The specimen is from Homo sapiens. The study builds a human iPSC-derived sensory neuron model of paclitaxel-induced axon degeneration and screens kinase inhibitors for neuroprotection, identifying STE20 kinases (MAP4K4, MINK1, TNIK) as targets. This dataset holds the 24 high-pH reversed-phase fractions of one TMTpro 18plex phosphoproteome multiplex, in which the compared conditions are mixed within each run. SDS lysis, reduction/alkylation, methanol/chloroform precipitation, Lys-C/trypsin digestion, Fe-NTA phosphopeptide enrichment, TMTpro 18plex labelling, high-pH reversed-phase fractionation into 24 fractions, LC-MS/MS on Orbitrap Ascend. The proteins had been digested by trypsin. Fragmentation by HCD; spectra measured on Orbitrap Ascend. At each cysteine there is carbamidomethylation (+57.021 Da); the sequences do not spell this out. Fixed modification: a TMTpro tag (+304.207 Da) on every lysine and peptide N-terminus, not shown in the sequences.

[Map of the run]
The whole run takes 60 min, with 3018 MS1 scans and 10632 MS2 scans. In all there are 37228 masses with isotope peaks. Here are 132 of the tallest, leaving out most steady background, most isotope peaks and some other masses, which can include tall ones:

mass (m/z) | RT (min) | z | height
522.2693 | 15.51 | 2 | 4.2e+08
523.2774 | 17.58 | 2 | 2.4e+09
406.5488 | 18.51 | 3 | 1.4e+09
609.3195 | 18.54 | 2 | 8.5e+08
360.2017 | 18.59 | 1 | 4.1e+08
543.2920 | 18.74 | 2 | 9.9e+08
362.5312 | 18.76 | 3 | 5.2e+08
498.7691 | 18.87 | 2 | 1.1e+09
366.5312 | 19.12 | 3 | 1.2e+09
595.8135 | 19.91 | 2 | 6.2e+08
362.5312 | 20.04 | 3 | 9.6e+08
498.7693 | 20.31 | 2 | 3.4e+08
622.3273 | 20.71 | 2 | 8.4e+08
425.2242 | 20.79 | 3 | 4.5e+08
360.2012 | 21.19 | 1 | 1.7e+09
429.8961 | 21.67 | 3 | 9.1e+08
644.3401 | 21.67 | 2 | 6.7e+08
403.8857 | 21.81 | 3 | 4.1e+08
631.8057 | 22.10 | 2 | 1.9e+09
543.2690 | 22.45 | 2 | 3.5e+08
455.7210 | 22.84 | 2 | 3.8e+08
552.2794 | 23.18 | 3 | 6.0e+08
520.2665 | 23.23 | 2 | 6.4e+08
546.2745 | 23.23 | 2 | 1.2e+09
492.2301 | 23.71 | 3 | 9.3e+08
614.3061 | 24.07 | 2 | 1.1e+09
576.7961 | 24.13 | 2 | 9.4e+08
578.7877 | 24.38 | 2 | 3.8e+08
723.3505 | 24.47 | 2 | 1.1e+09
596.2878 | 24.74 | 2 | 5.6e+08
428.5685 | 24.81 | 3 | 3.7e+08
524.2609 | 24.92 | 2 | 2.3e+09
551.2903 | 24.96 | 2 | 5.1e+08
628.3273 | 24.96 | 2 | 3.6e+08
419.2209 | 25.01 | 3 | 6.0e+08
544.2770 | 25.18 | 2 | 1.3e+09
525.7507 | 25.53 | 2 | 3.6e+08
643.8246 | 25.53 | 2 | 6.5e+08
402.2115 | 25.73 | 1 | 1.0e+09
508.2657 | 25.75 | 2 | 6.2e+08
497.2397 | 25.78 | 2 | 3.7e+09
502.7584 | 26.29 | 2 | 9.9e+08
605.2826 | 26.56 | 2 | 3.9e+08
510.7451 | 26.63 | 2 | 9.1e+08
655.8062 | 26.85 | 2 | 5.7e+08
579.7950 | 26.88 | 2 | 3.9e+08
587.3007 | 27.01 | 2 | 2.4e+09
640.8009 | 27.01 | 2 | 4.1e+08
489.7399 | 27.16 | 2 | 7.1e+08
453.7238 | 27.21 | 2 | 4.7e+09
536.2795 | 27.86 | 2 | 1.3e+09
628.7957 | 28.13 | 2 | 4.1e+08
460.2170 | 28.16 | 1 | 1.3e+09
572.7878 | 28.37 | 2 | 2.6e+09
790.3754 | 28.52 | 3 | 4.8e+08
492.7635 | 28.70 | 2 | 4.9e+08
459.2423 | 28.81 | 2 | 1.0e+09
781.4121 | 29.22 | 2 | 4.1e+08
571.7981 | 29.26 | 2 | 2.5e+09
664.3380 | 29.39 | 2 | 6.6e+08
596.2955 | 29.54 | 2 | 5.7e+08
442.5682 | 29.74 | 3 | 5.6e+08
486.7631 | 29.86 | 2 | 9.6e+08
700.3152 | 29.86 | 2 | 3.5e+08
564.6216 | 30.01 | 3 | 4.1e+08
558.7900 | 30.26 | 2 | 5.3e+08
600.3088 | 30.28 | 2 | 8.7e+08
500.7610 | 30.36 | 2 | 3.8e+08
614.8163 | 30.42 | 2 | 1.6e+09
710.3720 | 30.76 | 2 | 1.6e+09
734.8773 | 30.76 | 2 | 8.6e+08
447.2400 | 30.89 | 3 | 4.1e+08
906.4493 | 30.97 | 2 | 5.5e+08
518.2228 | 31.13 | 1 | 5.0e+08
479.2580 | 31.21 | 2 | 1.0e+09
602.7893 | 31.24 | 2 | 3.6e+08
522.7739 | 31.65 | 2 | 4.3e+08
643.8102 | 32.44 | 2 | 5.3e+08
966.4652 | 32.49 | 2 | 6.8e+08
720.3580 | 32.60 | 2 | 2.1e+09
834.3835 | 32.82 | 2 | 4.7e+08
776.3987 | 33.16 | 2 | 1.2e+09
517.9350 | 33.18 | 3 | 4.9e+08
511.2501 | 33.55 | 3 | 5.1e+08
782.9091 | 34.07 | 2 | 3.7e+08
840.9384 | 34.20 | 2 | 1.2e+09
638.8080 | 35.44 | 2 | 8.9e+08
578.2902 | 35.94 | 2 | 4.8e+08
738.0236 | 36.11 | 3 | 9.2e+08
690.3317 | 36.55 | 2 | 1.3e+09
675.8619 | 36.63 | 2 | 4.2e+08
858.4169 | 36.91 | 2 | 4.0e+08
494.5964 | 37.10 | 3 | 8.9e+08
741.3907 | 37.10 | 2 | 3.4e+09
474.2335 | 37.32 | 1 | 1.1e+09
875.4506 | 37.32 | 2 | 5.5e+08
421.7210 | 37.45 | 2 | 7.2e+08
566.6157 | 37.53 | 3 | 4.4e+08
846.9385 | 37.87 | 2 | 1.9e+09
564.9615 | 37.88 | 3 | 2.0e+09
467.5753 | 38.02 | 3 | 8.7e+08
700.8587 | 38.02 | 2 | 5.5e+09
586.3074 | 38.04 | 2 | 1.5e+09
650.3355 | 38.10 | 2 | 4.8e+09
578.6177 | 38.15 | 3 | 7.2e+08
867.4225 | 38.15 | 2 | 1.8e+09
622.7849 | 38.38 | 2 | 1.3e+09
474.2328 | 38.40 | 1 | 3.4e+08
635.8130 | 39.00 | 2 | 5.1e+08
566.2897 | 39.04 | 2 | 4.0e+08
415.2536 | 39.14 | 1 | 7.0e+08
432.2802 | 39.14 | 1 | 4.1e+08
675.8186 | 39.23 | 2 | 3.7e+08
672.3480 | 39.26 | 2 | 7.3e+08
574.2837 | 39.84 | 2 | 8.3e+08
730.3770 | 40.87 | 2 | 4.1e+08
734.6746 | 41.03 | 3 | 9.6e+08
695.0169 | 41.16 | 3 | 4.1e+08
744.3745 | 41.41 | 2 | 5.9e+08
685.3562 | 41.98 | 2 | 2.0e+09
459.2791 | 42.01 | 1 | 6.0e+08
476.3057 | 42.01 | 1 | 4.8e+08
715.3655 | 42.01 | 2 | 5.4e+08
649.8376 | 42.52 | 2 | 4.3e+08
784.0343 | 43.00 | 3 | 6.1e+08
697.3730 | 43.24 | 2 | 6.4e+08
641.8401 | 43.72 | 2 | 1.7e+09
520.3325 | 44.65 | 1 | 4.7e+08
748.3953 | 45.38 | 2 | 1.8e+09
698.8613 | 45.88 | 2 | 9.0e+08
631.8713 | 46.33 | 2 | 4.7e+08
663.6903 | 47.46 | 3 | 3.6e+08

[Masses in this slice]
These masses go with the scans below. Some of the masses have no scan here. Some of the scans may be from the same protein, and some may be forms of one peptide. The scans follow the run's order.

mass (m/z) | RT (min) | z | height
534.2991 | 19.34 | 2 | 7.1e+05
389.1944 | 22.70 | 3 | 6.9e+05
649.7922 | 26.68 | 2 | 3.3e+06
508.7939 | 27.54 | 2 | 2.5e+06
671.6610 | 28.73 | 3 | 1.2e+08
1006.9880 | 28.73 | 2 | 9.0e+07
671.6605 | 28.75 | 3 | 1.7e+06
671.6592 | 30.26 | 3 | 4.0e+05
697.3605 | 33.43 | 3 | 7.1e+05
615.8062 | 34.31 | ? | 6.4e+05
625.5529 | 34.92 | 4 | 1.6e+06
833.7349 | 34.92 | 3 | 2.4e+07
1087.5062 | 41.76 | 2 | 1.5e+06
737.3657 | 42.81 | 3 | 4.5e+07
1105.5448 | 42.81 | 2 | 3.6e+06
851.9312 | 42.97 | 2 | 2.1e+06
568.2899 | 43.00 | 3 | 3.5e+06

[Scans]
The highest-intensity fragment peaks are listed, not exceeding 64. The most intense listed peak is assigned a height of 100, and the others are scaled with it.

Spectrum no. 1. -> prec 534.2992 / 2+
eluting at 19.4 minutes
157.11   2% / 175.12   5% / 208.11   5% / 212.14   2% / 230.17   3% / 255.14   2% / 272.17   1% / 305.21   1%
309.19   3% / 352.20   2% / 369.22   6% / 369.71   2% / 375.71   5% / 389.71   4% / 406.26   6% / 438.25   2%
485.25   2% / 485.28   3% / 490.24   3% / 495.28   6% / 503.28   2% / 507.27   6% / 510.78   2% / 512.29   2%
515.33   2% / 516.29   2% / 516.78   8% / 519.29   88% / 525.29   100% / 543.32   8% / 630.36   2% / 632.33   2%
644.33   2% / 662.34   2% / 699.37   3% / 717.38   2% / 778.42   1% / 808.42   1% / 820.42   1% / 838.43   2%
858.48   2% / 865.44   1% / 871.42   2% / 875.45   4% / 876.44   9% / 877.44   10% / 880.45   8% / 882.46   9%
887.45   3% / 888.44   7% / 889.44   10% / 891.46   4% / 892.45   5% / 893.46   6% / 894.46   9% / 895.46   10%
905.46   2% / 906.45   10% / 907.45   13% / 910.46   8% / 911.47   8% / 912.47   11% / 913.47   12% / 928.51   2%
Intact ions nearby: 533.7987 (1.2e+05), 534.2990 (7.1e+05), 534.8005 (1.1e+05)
Call: THSS[-18.0106]PPR [moderate]
Protein: Hepatic and glial cell adhesion molecule (HEPACAM, Q14CZ8), if the peptide is right
Fragment ions:
175.12 → y1
272.17 → y2
369.22 → y3
438.25 → y4
662.34 → y6
406.26 → b1
543.32 → b2
630.36 → b3
699.37 → b4
157.11 → y1-H2O
255.14 → y2-NH3
352.20 → y3-NH3
507.27 → y5-H2O
644.33 → y6-H2O
778.42 → b5-H2O
389.71 → b5-H2O++
515.33 → a2
525.29 → parent-H2O++
305.21 → tag ion

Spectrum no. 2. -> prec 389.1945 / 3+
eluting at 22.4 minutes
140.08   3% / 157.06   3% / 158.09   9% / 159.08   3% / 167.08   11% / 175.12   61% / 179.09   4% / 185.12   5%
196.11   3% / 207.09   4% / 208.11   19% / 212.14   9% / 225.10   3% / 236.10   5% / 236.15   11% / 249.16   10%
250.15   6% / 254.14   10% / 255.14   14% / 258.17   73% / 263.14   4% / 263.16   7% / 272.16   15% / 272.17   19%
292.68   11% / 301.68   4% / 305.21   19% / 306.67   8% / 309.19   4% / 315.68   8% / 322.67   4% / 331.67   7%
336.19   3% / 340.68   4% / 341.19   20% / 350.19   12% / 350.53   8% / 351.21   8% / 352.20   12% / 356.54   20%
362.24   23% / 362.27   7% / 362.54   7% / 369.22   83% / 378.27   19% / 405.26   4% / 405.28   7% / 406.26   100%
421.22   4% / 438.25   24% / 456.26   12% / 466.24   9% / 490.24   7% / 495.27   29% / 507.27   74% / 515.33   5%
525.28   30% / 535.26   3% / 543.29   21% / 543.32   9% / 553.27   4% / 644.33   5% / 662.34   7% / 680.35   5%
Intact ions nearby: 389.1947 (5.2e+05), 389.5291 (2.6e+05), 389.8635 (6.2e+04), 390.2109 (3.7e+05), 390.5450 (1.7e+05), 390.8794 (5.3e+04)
Call: THS[+79.9663]SPPR [moderate] or THSS[+79.9663]PPR [very low]
Protein: Hepatic and glial cell adhesion molecule (HEPACAM, Q14CZ8)
Fragment ions for the leading candidate:
175.12 → y1
272.17 → y2
369.22 → y3
185.12 → y3++
456.26 → y4
406.26 → b1
543.32 → b2
272.16 → b2++
158.09 → y1-NH3
255.14 → y2-NH3
351.21 → y3-H2O
352.20 → y3-NH3
438.25 → y4-H2O
525.28 → y5-H3PO4
263.14 → y5-H3PO4++
662.34 → y6-H3PO4
331.67 → y6-H3PO4++
263.16 → b2-H2O++
306.67 → b3-H3PO4++
350.19 → b4-H3PO4++
378.27 → a1
515.33 → a2
356.54 → parent-H3PO4+++
305.21 → tag ion

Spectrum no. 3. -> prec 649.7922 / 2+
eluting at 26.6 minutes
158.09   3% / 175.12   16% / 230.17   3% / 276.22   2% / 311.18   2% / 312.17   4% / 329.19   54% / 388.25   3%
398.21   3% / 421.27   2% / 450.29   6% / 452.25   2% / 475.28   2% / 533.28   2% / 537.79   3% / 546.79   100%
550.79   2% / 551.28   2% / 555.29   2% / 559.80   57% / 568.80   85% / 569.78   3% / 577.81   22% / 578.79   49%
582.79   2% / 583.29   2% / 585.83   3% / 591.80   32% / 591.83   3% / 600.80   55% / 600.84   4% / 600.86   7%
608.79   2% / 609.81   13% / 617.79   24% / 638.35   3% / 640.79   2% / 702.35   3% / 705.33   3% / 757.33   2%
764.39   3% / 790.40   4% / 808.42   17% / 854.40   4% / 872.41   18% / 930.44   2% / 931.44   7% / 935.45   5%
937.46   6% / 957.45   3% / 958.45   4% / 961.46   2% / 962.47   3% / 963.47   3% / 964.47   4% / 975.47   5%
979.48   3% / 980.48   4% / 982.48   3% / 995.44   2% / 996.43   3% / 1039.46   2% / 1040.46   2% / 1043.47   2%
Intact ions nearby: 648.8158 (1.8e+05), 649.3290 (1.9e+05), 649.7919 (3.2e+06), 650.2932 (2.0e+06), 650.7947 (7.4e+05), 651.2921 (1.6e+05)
Call: M[+15.9949]SYTS[+79.9663]PGR [very high]
Protein: Adenomatous polyposis coli protein (APC, P25054)
Fragment ions:
175.12 → y1
329.19 → y3
452.25 → b1
702.35 → b3
158.09 → y1-NH3
311.18 → y3-H2O
312.17 → y3-NH3
398.21 → y4-H3PO4
475.28 → b2-CH4SO
638.35 → b3-CH4SO
872.41 → b5-H3PO4
600.80 → parent-H3PO4++
617.79 → parent-CH4SO++
640.79 → parent-H2O++

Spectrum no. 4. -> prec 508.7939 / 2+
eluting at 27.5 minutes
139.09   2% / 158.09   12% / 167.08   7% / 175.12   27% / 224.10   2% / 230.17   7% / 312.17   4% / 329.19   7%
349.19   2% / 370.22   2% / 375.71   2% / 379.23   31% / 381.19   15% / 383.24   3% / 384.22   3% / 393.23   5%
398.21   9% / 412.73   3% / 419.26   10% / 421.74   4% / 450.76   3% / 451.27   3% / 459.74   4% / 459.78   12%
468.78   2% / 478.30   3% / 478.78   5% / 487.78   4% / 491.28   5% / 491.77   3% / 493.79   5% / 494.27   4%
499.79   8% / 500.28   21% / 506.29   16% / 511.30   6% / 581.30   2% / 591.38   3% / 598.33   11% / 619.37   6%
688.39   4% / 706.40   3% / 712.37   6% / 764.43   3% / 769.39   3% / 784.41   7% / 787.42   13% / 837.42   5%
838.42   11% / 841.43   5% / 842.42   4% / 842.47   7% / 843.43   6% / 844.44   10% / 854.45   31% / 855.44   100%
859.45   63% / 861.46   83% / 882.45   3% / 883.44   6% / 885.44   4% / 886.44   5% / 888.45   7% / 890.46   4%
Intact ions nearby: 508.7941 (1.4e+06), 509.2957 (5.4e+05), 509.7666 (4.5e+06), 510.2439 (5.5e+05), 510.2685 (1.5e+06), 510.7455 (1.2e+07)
Call: NSIS[-18.0106]PGR [high]
Protein: Adenomatous polyposis coli protein (APC, P25054)
Fragment ions:
175.12 → y1
329.19 → y3
398.21 → y4
511.30 → y5
598.33 → y6
419.26 → b1
506.29 → b2
619.37 → b3
688.39 → b4
842.47 → b6
158.09 → y1-NH3
312.17 → y3-NH3
381.19 → y4-NH3
494.27 → y5-NH3
581.30 → y6-NH3
478.30 → a2
591.38 → a3
499.79 → parent-H2O++
500.28 → parent-NH3++
224.10 → int. S[-18.0106]PG

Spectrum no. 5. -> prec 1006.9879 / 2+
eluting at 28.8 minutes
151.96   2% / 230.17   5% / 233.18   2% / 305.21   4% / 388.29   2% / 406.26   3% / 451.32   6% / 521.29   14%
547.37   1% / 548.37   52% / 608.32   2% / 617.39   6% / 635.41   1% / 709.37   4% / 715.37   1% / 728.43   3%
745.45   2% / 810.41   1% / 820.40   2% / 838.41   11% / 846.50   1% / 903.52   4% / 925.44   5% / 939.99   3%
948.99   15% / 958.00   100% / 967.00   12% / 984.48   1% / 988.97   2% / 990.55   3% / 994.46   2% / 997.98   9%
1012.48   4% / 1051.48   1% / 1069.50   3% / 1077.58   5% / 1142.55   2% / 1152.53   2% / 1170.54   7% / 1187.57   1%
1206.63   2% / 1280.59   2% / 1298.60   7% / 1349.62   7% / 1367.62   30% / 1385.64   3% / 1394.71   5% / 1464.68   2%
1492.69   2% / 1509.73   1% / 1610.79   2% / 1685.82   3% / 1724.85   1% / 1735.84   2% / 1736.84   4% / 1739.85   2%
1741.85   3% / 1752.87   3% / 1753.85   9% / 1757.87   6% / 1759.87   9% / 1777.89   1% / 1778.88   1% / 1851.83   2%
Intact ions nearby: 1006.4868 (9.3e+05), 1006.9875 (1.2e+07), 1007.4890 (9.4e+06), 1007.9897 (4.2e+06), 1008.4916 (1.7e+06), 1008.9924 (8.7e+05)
Call: TDSTESSGTQS[+79.9663]PK [very high]
Protein: Adenomatous polyposis coli protein (APC, P25054)
Fragment ions:
451.32 → y1
548.37 → y2
715.37 → y3
1492.69 → y11
406.26 → b1
521.29 → b2
608.32 → b3
709.37 → b4
838.41 → b5
925.44 → b6
1012.48 → b7
1069.50 → b8
1170.54 → b9
1298.60 → b10
617.39 → y3-H3PO4
745.45 → y4-H3PO4
846.50 → y5-H3PO4
903.52 → y6-H3PO4
990.55 → y7-H3PO4
1077.58 → y8-H3PO4
1206.63 → y9-H3PO4
1394.71 → y11-H3PO4
1509.73 → y12-H3PO4
820.40 → b5-H2O
994.46 → b7-H2O
1051.48 → b8-H2O
1152.53 → b9-H2O
1280.59 → b10-H2O
1367.62 → b11-H3PO4
1464.68 → b12-H3PO4
810.41 → a5
984.48 → a7
1142.55 → a9
958.00 → parent-H3PO4++
997.98 → parent-H2O++
305.21 → tag ion

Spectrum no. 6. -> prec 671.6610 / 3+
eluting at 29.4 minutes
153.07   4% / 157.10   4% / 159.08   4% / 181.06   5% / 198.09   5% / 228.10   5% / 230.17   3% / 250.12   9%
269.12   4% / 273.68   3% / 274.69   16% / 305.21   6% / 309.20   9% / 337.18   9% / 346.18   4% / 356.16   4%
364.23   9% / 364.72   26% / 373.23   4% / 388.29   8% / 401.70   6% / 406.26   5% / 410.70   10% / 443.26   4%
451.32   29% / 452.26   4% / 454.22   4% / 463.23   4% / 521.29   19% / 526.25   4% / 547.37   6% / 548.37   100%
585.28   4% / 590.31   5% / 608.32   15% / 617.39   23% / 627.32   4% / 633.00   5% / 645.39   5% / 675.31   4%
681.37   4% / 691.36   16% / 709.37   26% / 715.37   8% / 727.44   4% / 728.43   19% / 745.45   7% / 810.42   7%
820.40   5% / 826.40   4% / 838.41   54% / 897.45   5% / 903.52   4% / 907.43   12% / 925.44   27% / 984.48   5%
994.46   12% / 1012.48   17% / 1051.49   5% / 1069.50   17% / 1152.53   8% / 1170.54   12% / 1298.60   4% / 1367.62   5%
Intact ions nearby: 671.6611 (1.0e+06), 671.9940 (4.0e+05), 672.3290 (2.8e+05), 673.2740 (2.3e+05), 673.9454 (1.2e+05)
The same neutral mass as scan 5, at another charge. Recurring here: scan 5's b6, b7, b8, b9, b10, y1, y2 and y3.
Call: TDSTESSGTQS[+79.9663]PK [very high]
Protein: Adenomatous polyposis coli protein (APC, P25054)
Fragment ions:
451.32 → y1
548.37 → y2
274.69 → y2++
715.37 → y3
406.26 → b1
521.29 → b2
608.32 → b3
709.37 → b4
838.41 → b5
925.44 → b6
1012.48 → b7
1069.50 → b8
1170.54 → b9
1298.60 → b10
617.39 → y3-H3PO4
309.20 → y3-H3PO4++
745.45 → y4-H3PO4
826.40 → y4-NH3
373.23 → y4-H3PO4++
903.52 → y6-H3PO4
984.48 → y6-NH3
452.26 → y6-H3PO4++
590.31 → b3-H2O
691.36 → b4-H2O
820.40 → b5-H2O
907.43 → b6-H2O
994.46 → b7-H2O
1051.49 → b8-H2O
1152.53 → b9-H2O
1367.62 → b11-H3PO4
681.37 → a4
810.42 → a5
897.45 → a6
159.08 → int. GT
305.21 → tag ion

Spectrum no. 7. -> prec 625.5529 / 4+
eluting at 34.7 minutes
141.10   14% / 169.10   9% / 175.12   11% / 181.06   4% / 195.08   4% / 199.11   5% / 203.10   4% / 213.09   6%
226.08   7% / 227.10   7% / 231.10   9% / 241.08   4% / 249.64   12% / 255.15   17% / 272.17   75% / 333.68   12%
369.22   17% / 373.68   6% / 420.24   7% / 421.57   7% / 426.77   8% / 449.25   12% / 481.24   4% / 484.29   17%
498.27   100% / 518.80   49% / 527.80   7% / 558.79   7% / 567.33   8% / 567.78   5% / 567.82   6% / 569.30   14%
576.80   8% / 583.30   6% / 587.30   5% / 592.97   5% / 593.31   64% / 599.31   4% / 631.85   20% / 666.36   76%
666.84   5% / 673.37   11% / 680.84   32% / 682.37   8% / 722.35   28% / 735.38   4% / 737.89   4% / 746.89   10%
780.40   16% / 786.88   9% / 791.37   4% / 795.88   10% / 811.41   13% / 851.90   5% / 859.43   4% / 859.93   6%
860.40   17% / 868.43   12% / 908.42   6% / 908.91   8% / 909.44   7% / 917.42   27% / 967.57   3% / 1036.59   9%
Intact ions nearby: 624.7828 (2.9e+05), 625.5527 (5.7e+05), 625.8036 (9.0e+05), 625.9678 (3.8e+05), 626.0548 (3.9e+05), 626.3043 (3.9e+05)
Call: DKDS[+79.9663]PETEENPAPEPR [very high]
Protein: Hepatic and glial cell adhesion molecule (HEPACAM, Q14CZ8)
Fragment ions:
175.12 → y1
272.17 → y2
498.27 → y4
249.64 → y4++
569.30 → y5
666.36 → y6
333.68 → y6++
780.40 → y7
909.44 → y8
420.24 → b1
426.77 → b2++
967.57 → b3
484.29 → b3++
680.84 → b6++
795.88 → b8++
860.40 → b9++
917.42 → b10++
255.15 → y2-NH3
481.24 → y4-NH3
1036.59 → b4-H3PO4
518.80 → b4-H3PO4++
567.33 → b5-H3PO4++
631.85 → b6-H3PO4++
682.37 → b7-H3PO4++
722.35 → b7-H2O++
746.89 → b8-H3PO4++
786.88 → b8-H2O++
811.41 → b9-H3PO4++
868.43 → b10-H3PO4++
908.42 → b10-H2O++
908.91 → b10-NH3++
141.10 → int. PA-CO
169.10 → int. PA
199.11 → int. PE-CO
203.10 → int. ET-CO
213.09 → int. ET-H2O
227.10 → int. PE
231.10 → int. ET

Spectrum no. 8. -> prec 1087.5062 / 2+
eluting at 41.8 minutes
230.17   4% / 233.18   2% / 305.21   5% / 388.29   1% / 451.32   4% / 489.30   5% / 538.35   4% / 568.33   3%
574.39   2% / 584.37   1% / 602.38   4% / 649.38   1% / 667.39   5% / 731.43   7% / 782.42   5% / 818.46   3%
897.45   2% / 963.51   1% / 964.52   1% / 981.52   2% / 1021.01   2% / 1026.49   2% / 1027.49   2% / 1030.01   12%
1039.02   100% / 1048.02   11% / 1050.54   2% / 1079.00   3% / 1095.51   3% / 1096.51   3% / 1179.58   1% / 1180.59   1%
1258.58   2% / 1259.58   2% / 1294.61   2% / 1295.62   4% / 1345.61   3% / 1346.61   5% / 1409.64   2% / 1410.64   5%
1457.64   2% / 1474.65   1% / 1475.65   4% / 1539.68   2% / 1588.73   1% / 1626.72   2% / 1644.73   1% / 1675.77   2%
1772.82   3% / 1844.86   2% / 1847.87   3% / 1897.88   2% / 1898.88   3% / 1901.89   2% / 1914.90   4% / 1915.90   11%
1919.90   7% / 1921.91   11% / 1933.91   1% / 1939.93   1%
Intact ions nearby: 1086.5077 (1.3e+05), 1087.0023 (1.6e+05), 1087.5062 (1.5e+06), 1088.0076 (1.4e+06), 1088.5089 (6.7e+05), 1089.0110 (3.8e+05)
Call: PSIESYS[+79.9663]EDDESK [very high]
Protein: Adenomatous polyposis coli protein (APC, P25054)
Fragment ions:
451.32 → y1
538.35 → y2
667.39 → y3
782.42 → y4
897.45 → y5
1026.49 → y6
489.30 → b2
602.38 → b3
731.43 → b4
818.46 → b5
981.52 → b6
649.38 → y3-H2O
1095.51 → y7-H3PO4
1258.58 → y8-H3PO4
1345.61 → y9-H3PO4
1474.65 → y10-H3PO4
584.37 → b3-H2O
963.51 → b6-H2O
1050.54 → b7-H3PO4
1179.58 → b8-H3PO4
1294.61 → b9-H3PO4
1409.64 → b10-H3PO4
574.39 → a3
1079.00 → parent-NH3++
305.21 → tag ion
1027.49 → y6 iso1
1096.51 → y7-H3PO4 iso1
1180.59 → b8-H3PO4 iso1

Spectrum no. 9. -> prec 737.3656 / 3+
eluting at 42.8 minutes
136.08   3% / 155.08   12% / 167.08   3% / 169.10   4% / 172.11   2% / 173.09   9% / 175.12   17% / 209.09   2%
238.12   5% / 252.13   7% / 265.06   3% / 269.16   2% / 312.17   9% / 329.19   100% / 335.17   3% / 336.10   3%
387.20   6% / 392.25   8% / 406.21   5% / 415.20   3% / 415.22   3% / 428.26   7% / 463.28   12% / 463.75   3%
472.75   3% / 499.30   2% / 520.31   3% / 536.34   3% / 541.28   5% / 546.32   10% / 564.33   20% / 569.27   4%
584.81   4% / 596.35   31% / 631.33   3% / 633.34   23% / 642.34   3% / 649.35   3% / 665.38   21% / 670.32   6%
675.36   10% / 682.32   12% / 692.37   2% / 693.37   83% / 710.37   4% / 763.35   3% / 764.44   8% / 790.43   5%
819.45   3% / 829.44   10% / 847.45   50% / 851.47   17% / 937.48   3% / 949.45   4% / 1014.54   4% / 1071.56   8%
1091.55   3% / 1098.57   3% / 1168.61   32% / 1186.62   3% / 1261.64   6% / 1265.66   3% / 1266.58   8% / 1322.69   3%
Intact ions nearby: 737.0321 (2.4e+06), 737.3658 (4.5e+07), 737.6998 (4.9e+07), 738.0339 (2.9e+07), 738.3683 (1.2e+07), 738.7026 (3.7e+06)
Call: SATEPGPPGYSVS[+79.9663]PAVPGR [very high]
Protein: Hepatic and glial cell adhesion molecule (HEPACAM, Q14CZ8)
Fragment ions:
175.12 → y1
329.19 → y3
428.26 → y4
499.30 → y5
596.35 → y6
763.35 → y7
949.45 → y9
1266.58 → y12
682.32 → y13++
392.25 → b1
463.28 → b2
564.33 → b3
693.37 → b4
790.43 → b5
847.45 → b6
1098.57 → b9
1261.64 → b10
312.17 → y3-NH3
665.38 → y7-H3PO4
764.44 → y8-H3PO4
851.47 → y9-H3PO4
1014.54 → y10-H3PO4
1071.56 → y11-H3PO4
1168.61 → y12-H3PO4
584.81 → y12-H3PO4++
1265.66 → y13-H3PO4
633.34 → y13-H3PO4++
1322.69 → y14-H3PO4
710.37 → y15-H3PO4++
546.32 → b3-H2O
675.36 → b4-H2O
829.44 → b6-H2O
536.34 → a3
819.45 → a6
155.08 → int. PG
169.10 → int. PA
173.09 → int. AT
252.13 → int. PGP
265.06 → int. S[+79.9663]P
336.10 → int. S[+79.9663]PA
406.21 → int. PGPPG
415.20 → int. PPGY
569.27 → int. PGPPGY
136.08 → imm. Y

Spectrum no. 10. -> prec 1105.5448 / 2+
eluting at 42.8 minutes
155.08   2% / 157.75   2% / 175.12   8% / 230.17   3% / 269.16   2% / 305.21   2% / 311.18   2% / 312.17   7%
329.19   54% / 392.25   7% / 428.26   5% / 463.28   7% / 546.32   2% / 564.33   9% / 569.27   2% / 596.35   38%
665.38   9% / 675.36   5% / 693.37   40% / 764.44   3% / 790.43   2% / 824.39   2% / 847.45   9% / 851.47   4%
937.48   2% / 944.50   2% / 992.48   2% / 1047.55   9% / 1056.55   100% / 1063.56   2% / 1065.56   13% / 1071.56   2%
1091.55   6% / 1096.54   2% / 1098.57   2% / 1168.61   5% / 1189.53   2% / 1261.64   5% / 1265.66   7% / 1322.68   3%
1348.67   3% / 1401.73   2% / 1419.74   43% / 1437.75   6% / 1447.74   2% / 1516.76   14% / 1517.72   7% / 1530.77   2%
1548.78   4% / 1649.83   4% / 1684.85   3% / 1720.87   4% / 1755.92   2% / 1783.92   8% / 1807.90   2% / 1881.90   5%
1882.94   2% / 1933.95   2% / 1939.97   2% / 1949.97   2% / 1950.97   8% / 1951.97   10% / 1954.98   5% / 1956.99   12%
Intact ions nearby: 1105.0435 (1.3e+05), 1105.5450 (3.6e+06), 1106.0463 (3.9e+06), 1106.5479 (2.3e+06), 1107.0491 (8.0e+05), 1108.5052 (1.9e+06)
The same neutral mass as scan 9, in a different charge state and at about the same time. Recurring here: scan 9's b5, b6, b9, b10, y1, y3, y4 and y6.
Call: SATEPGPPGYSVS[+79.9663]PAVPGR [very high]
Protein: Hepatic and glial cell adhesion molecule (HEPACAM, Q14CZ8)
Fragment ions:
175.12 → y1
329.19 → y3
428.26 → y4
596.35 → y6
1517.72 → y15
392.25 → b1
463.28 → b2
564.33 → b3
693.37 → b4
790.43 → b5
847.45 → b6
944.50 → b7
1098.57 → b9
1261.64 → b10
1348.67 → b11
1447.74 → b12
1881.90 → b16
311.18 → y3-H2O
312.17 → y3-NH3
665.38 → y7-H3PO4
764.44 → y8-H3PO4
851.47 → y9-H3PO4
1071.56 → y11-H3PO4
1168.61 → y12-H3PO4
1265.66 → y13-H3PO4
1322.68 → y14-H3PO4
1419.74 → y15-H3PO4
1548.78 → y16-H3PO4
1649.83 → y17-H3PO4
1720.87 → y18-H3PO4
546.32 → b3-H2O
675.36 → b4-H2O
1516.76 → b13-H3PO4
1684.85 → b15-H3PO4
1783.92 → b16-H3PO4
1056.55 → parent-H3PO4++
1096.54 → parent-H2O++
155.08 → int. PG
569.27 → int. PGPPGY
305.21 → tag ion

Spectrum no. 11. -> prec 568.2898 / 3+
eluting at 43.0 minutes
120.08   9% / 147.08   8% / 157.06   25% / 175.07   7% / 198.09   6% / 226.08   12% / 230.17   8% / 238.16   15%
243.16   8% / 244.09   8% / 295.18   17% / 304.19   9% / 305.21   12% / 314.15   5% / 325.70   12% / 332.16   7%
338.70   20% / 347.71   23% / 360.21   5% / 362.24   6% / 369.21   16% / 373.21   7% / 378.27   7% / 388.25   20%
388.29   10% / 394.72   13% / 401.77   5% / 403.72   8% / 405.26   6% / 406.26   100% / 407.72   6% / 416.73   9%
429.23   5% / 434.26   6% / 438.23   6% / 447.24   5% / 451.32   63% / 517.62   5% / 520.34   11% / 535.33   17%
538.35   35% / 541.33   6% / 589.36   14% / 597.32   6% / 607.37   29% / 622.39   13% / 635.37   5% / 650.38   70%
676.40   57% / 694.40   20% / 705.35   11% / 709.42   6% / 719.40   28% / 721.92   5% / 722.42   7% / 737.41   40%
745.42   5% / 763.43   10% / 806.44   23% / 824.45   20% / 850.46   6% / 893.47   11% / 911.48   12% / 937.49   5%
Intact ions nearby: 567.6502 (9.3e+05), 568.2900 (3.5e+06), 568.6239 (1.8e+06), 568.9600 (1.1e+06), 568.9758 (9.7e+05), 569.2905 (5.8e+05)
Call: TPFSSSSS[+79.9663]SK [high]
Protein: Adenomatous polyposis coli protein (APC, P25054)
Fragment ions:
451.32 → y1
538.35 → y2
705.35 → y3
406.26 → b1
650.38 → b3
737.41 → b4
824.45 → b5
911.48 → b6
520.34 → y2-H2O
607.37 → y3-H3PO4
304.19 → y3-H3PO4++
694.40 → y4-H3PO4
347.71 → y4-H3PO4++
719.40 → b4-H2O
806.44 → b5-H2O
893.47 → b6-H2O
378.27 → a1
622.39 → a3
709.42 → a4
147.08 → int. SS-CO
157.06 → int. SS-H2O
175.07 → int. SS
314.15 → int. PFS-H2O
332.16 → int. PFS
120.08 → imm. F
305.21 → tag ion

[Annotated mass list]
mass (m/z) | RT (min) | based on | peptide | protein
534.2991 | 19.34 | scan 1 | THSS[-18.0106]PPR (uncertain) | HEPACAM, if the peptide is right
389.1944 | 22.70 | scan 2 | THS[+79.9663]SPPR (site uncertain) | HEPACAM
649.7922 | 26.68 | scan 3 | M[+15.9949]SYTS[+79.9663]PGR | APC
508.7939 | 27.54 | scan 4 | NSIS[-18.0106]PGR | APC
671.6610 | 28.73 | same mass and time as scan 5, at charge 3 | TDSTESSGTQS[+79.9663]PK | APC
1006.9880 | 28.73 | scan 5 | TDSTESSGTQS[+79.9663]PK | APC
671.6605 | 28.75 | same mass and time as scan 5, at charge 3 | TDSTESSGTQS[+79.9663]PK | APC
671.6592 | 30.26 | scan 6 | TDSTESSGTQS[+79.9663]PK | APC
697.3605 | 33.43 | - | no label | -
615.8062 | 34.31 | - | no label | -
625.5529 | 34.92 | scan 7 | DKDS[+79.9663]PETEENPAPEPR | HEPACAM
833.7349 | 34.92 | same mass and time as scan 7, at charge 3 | DKDS[+79.9663]PETEENPAPEPR | HEPACAM
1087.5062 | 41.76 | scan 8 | PSIESYS[+79.9663]EDDESK | APC
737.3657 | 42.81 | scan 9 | SATEPGPPGYSVS[+79.9663]PAVPGR | HEPACAM
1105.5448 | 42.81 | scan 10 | SATEPGPPGYSVS[+79.9663]PAVPGR | HEPACAM
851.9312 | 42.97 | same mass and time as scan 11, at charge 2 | TPFSSSSS[+79.9663]SK | APC
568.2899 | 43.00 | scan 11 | TPFSSSSS[+79.9663]SK | APC

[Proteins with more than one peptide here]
- Scans 2, 7, 9 and 10: 3 peptides of Hepatic and glial cell adhesion molecule (HEPACAM, Q14CZ8). These scans cover residues 315-349 and 374-380 of its 416 residues. Scan 1 may belong here too.
- Scans 3, 4, 5, 6, 8 and 11: 5 peptides of Adenomatous polyposis coli protein (APC, P25054). These scans cover residues 981-993, 2327-2333, 2364-2371, 2760-2769 and 2820-2832 of its 2843 residues.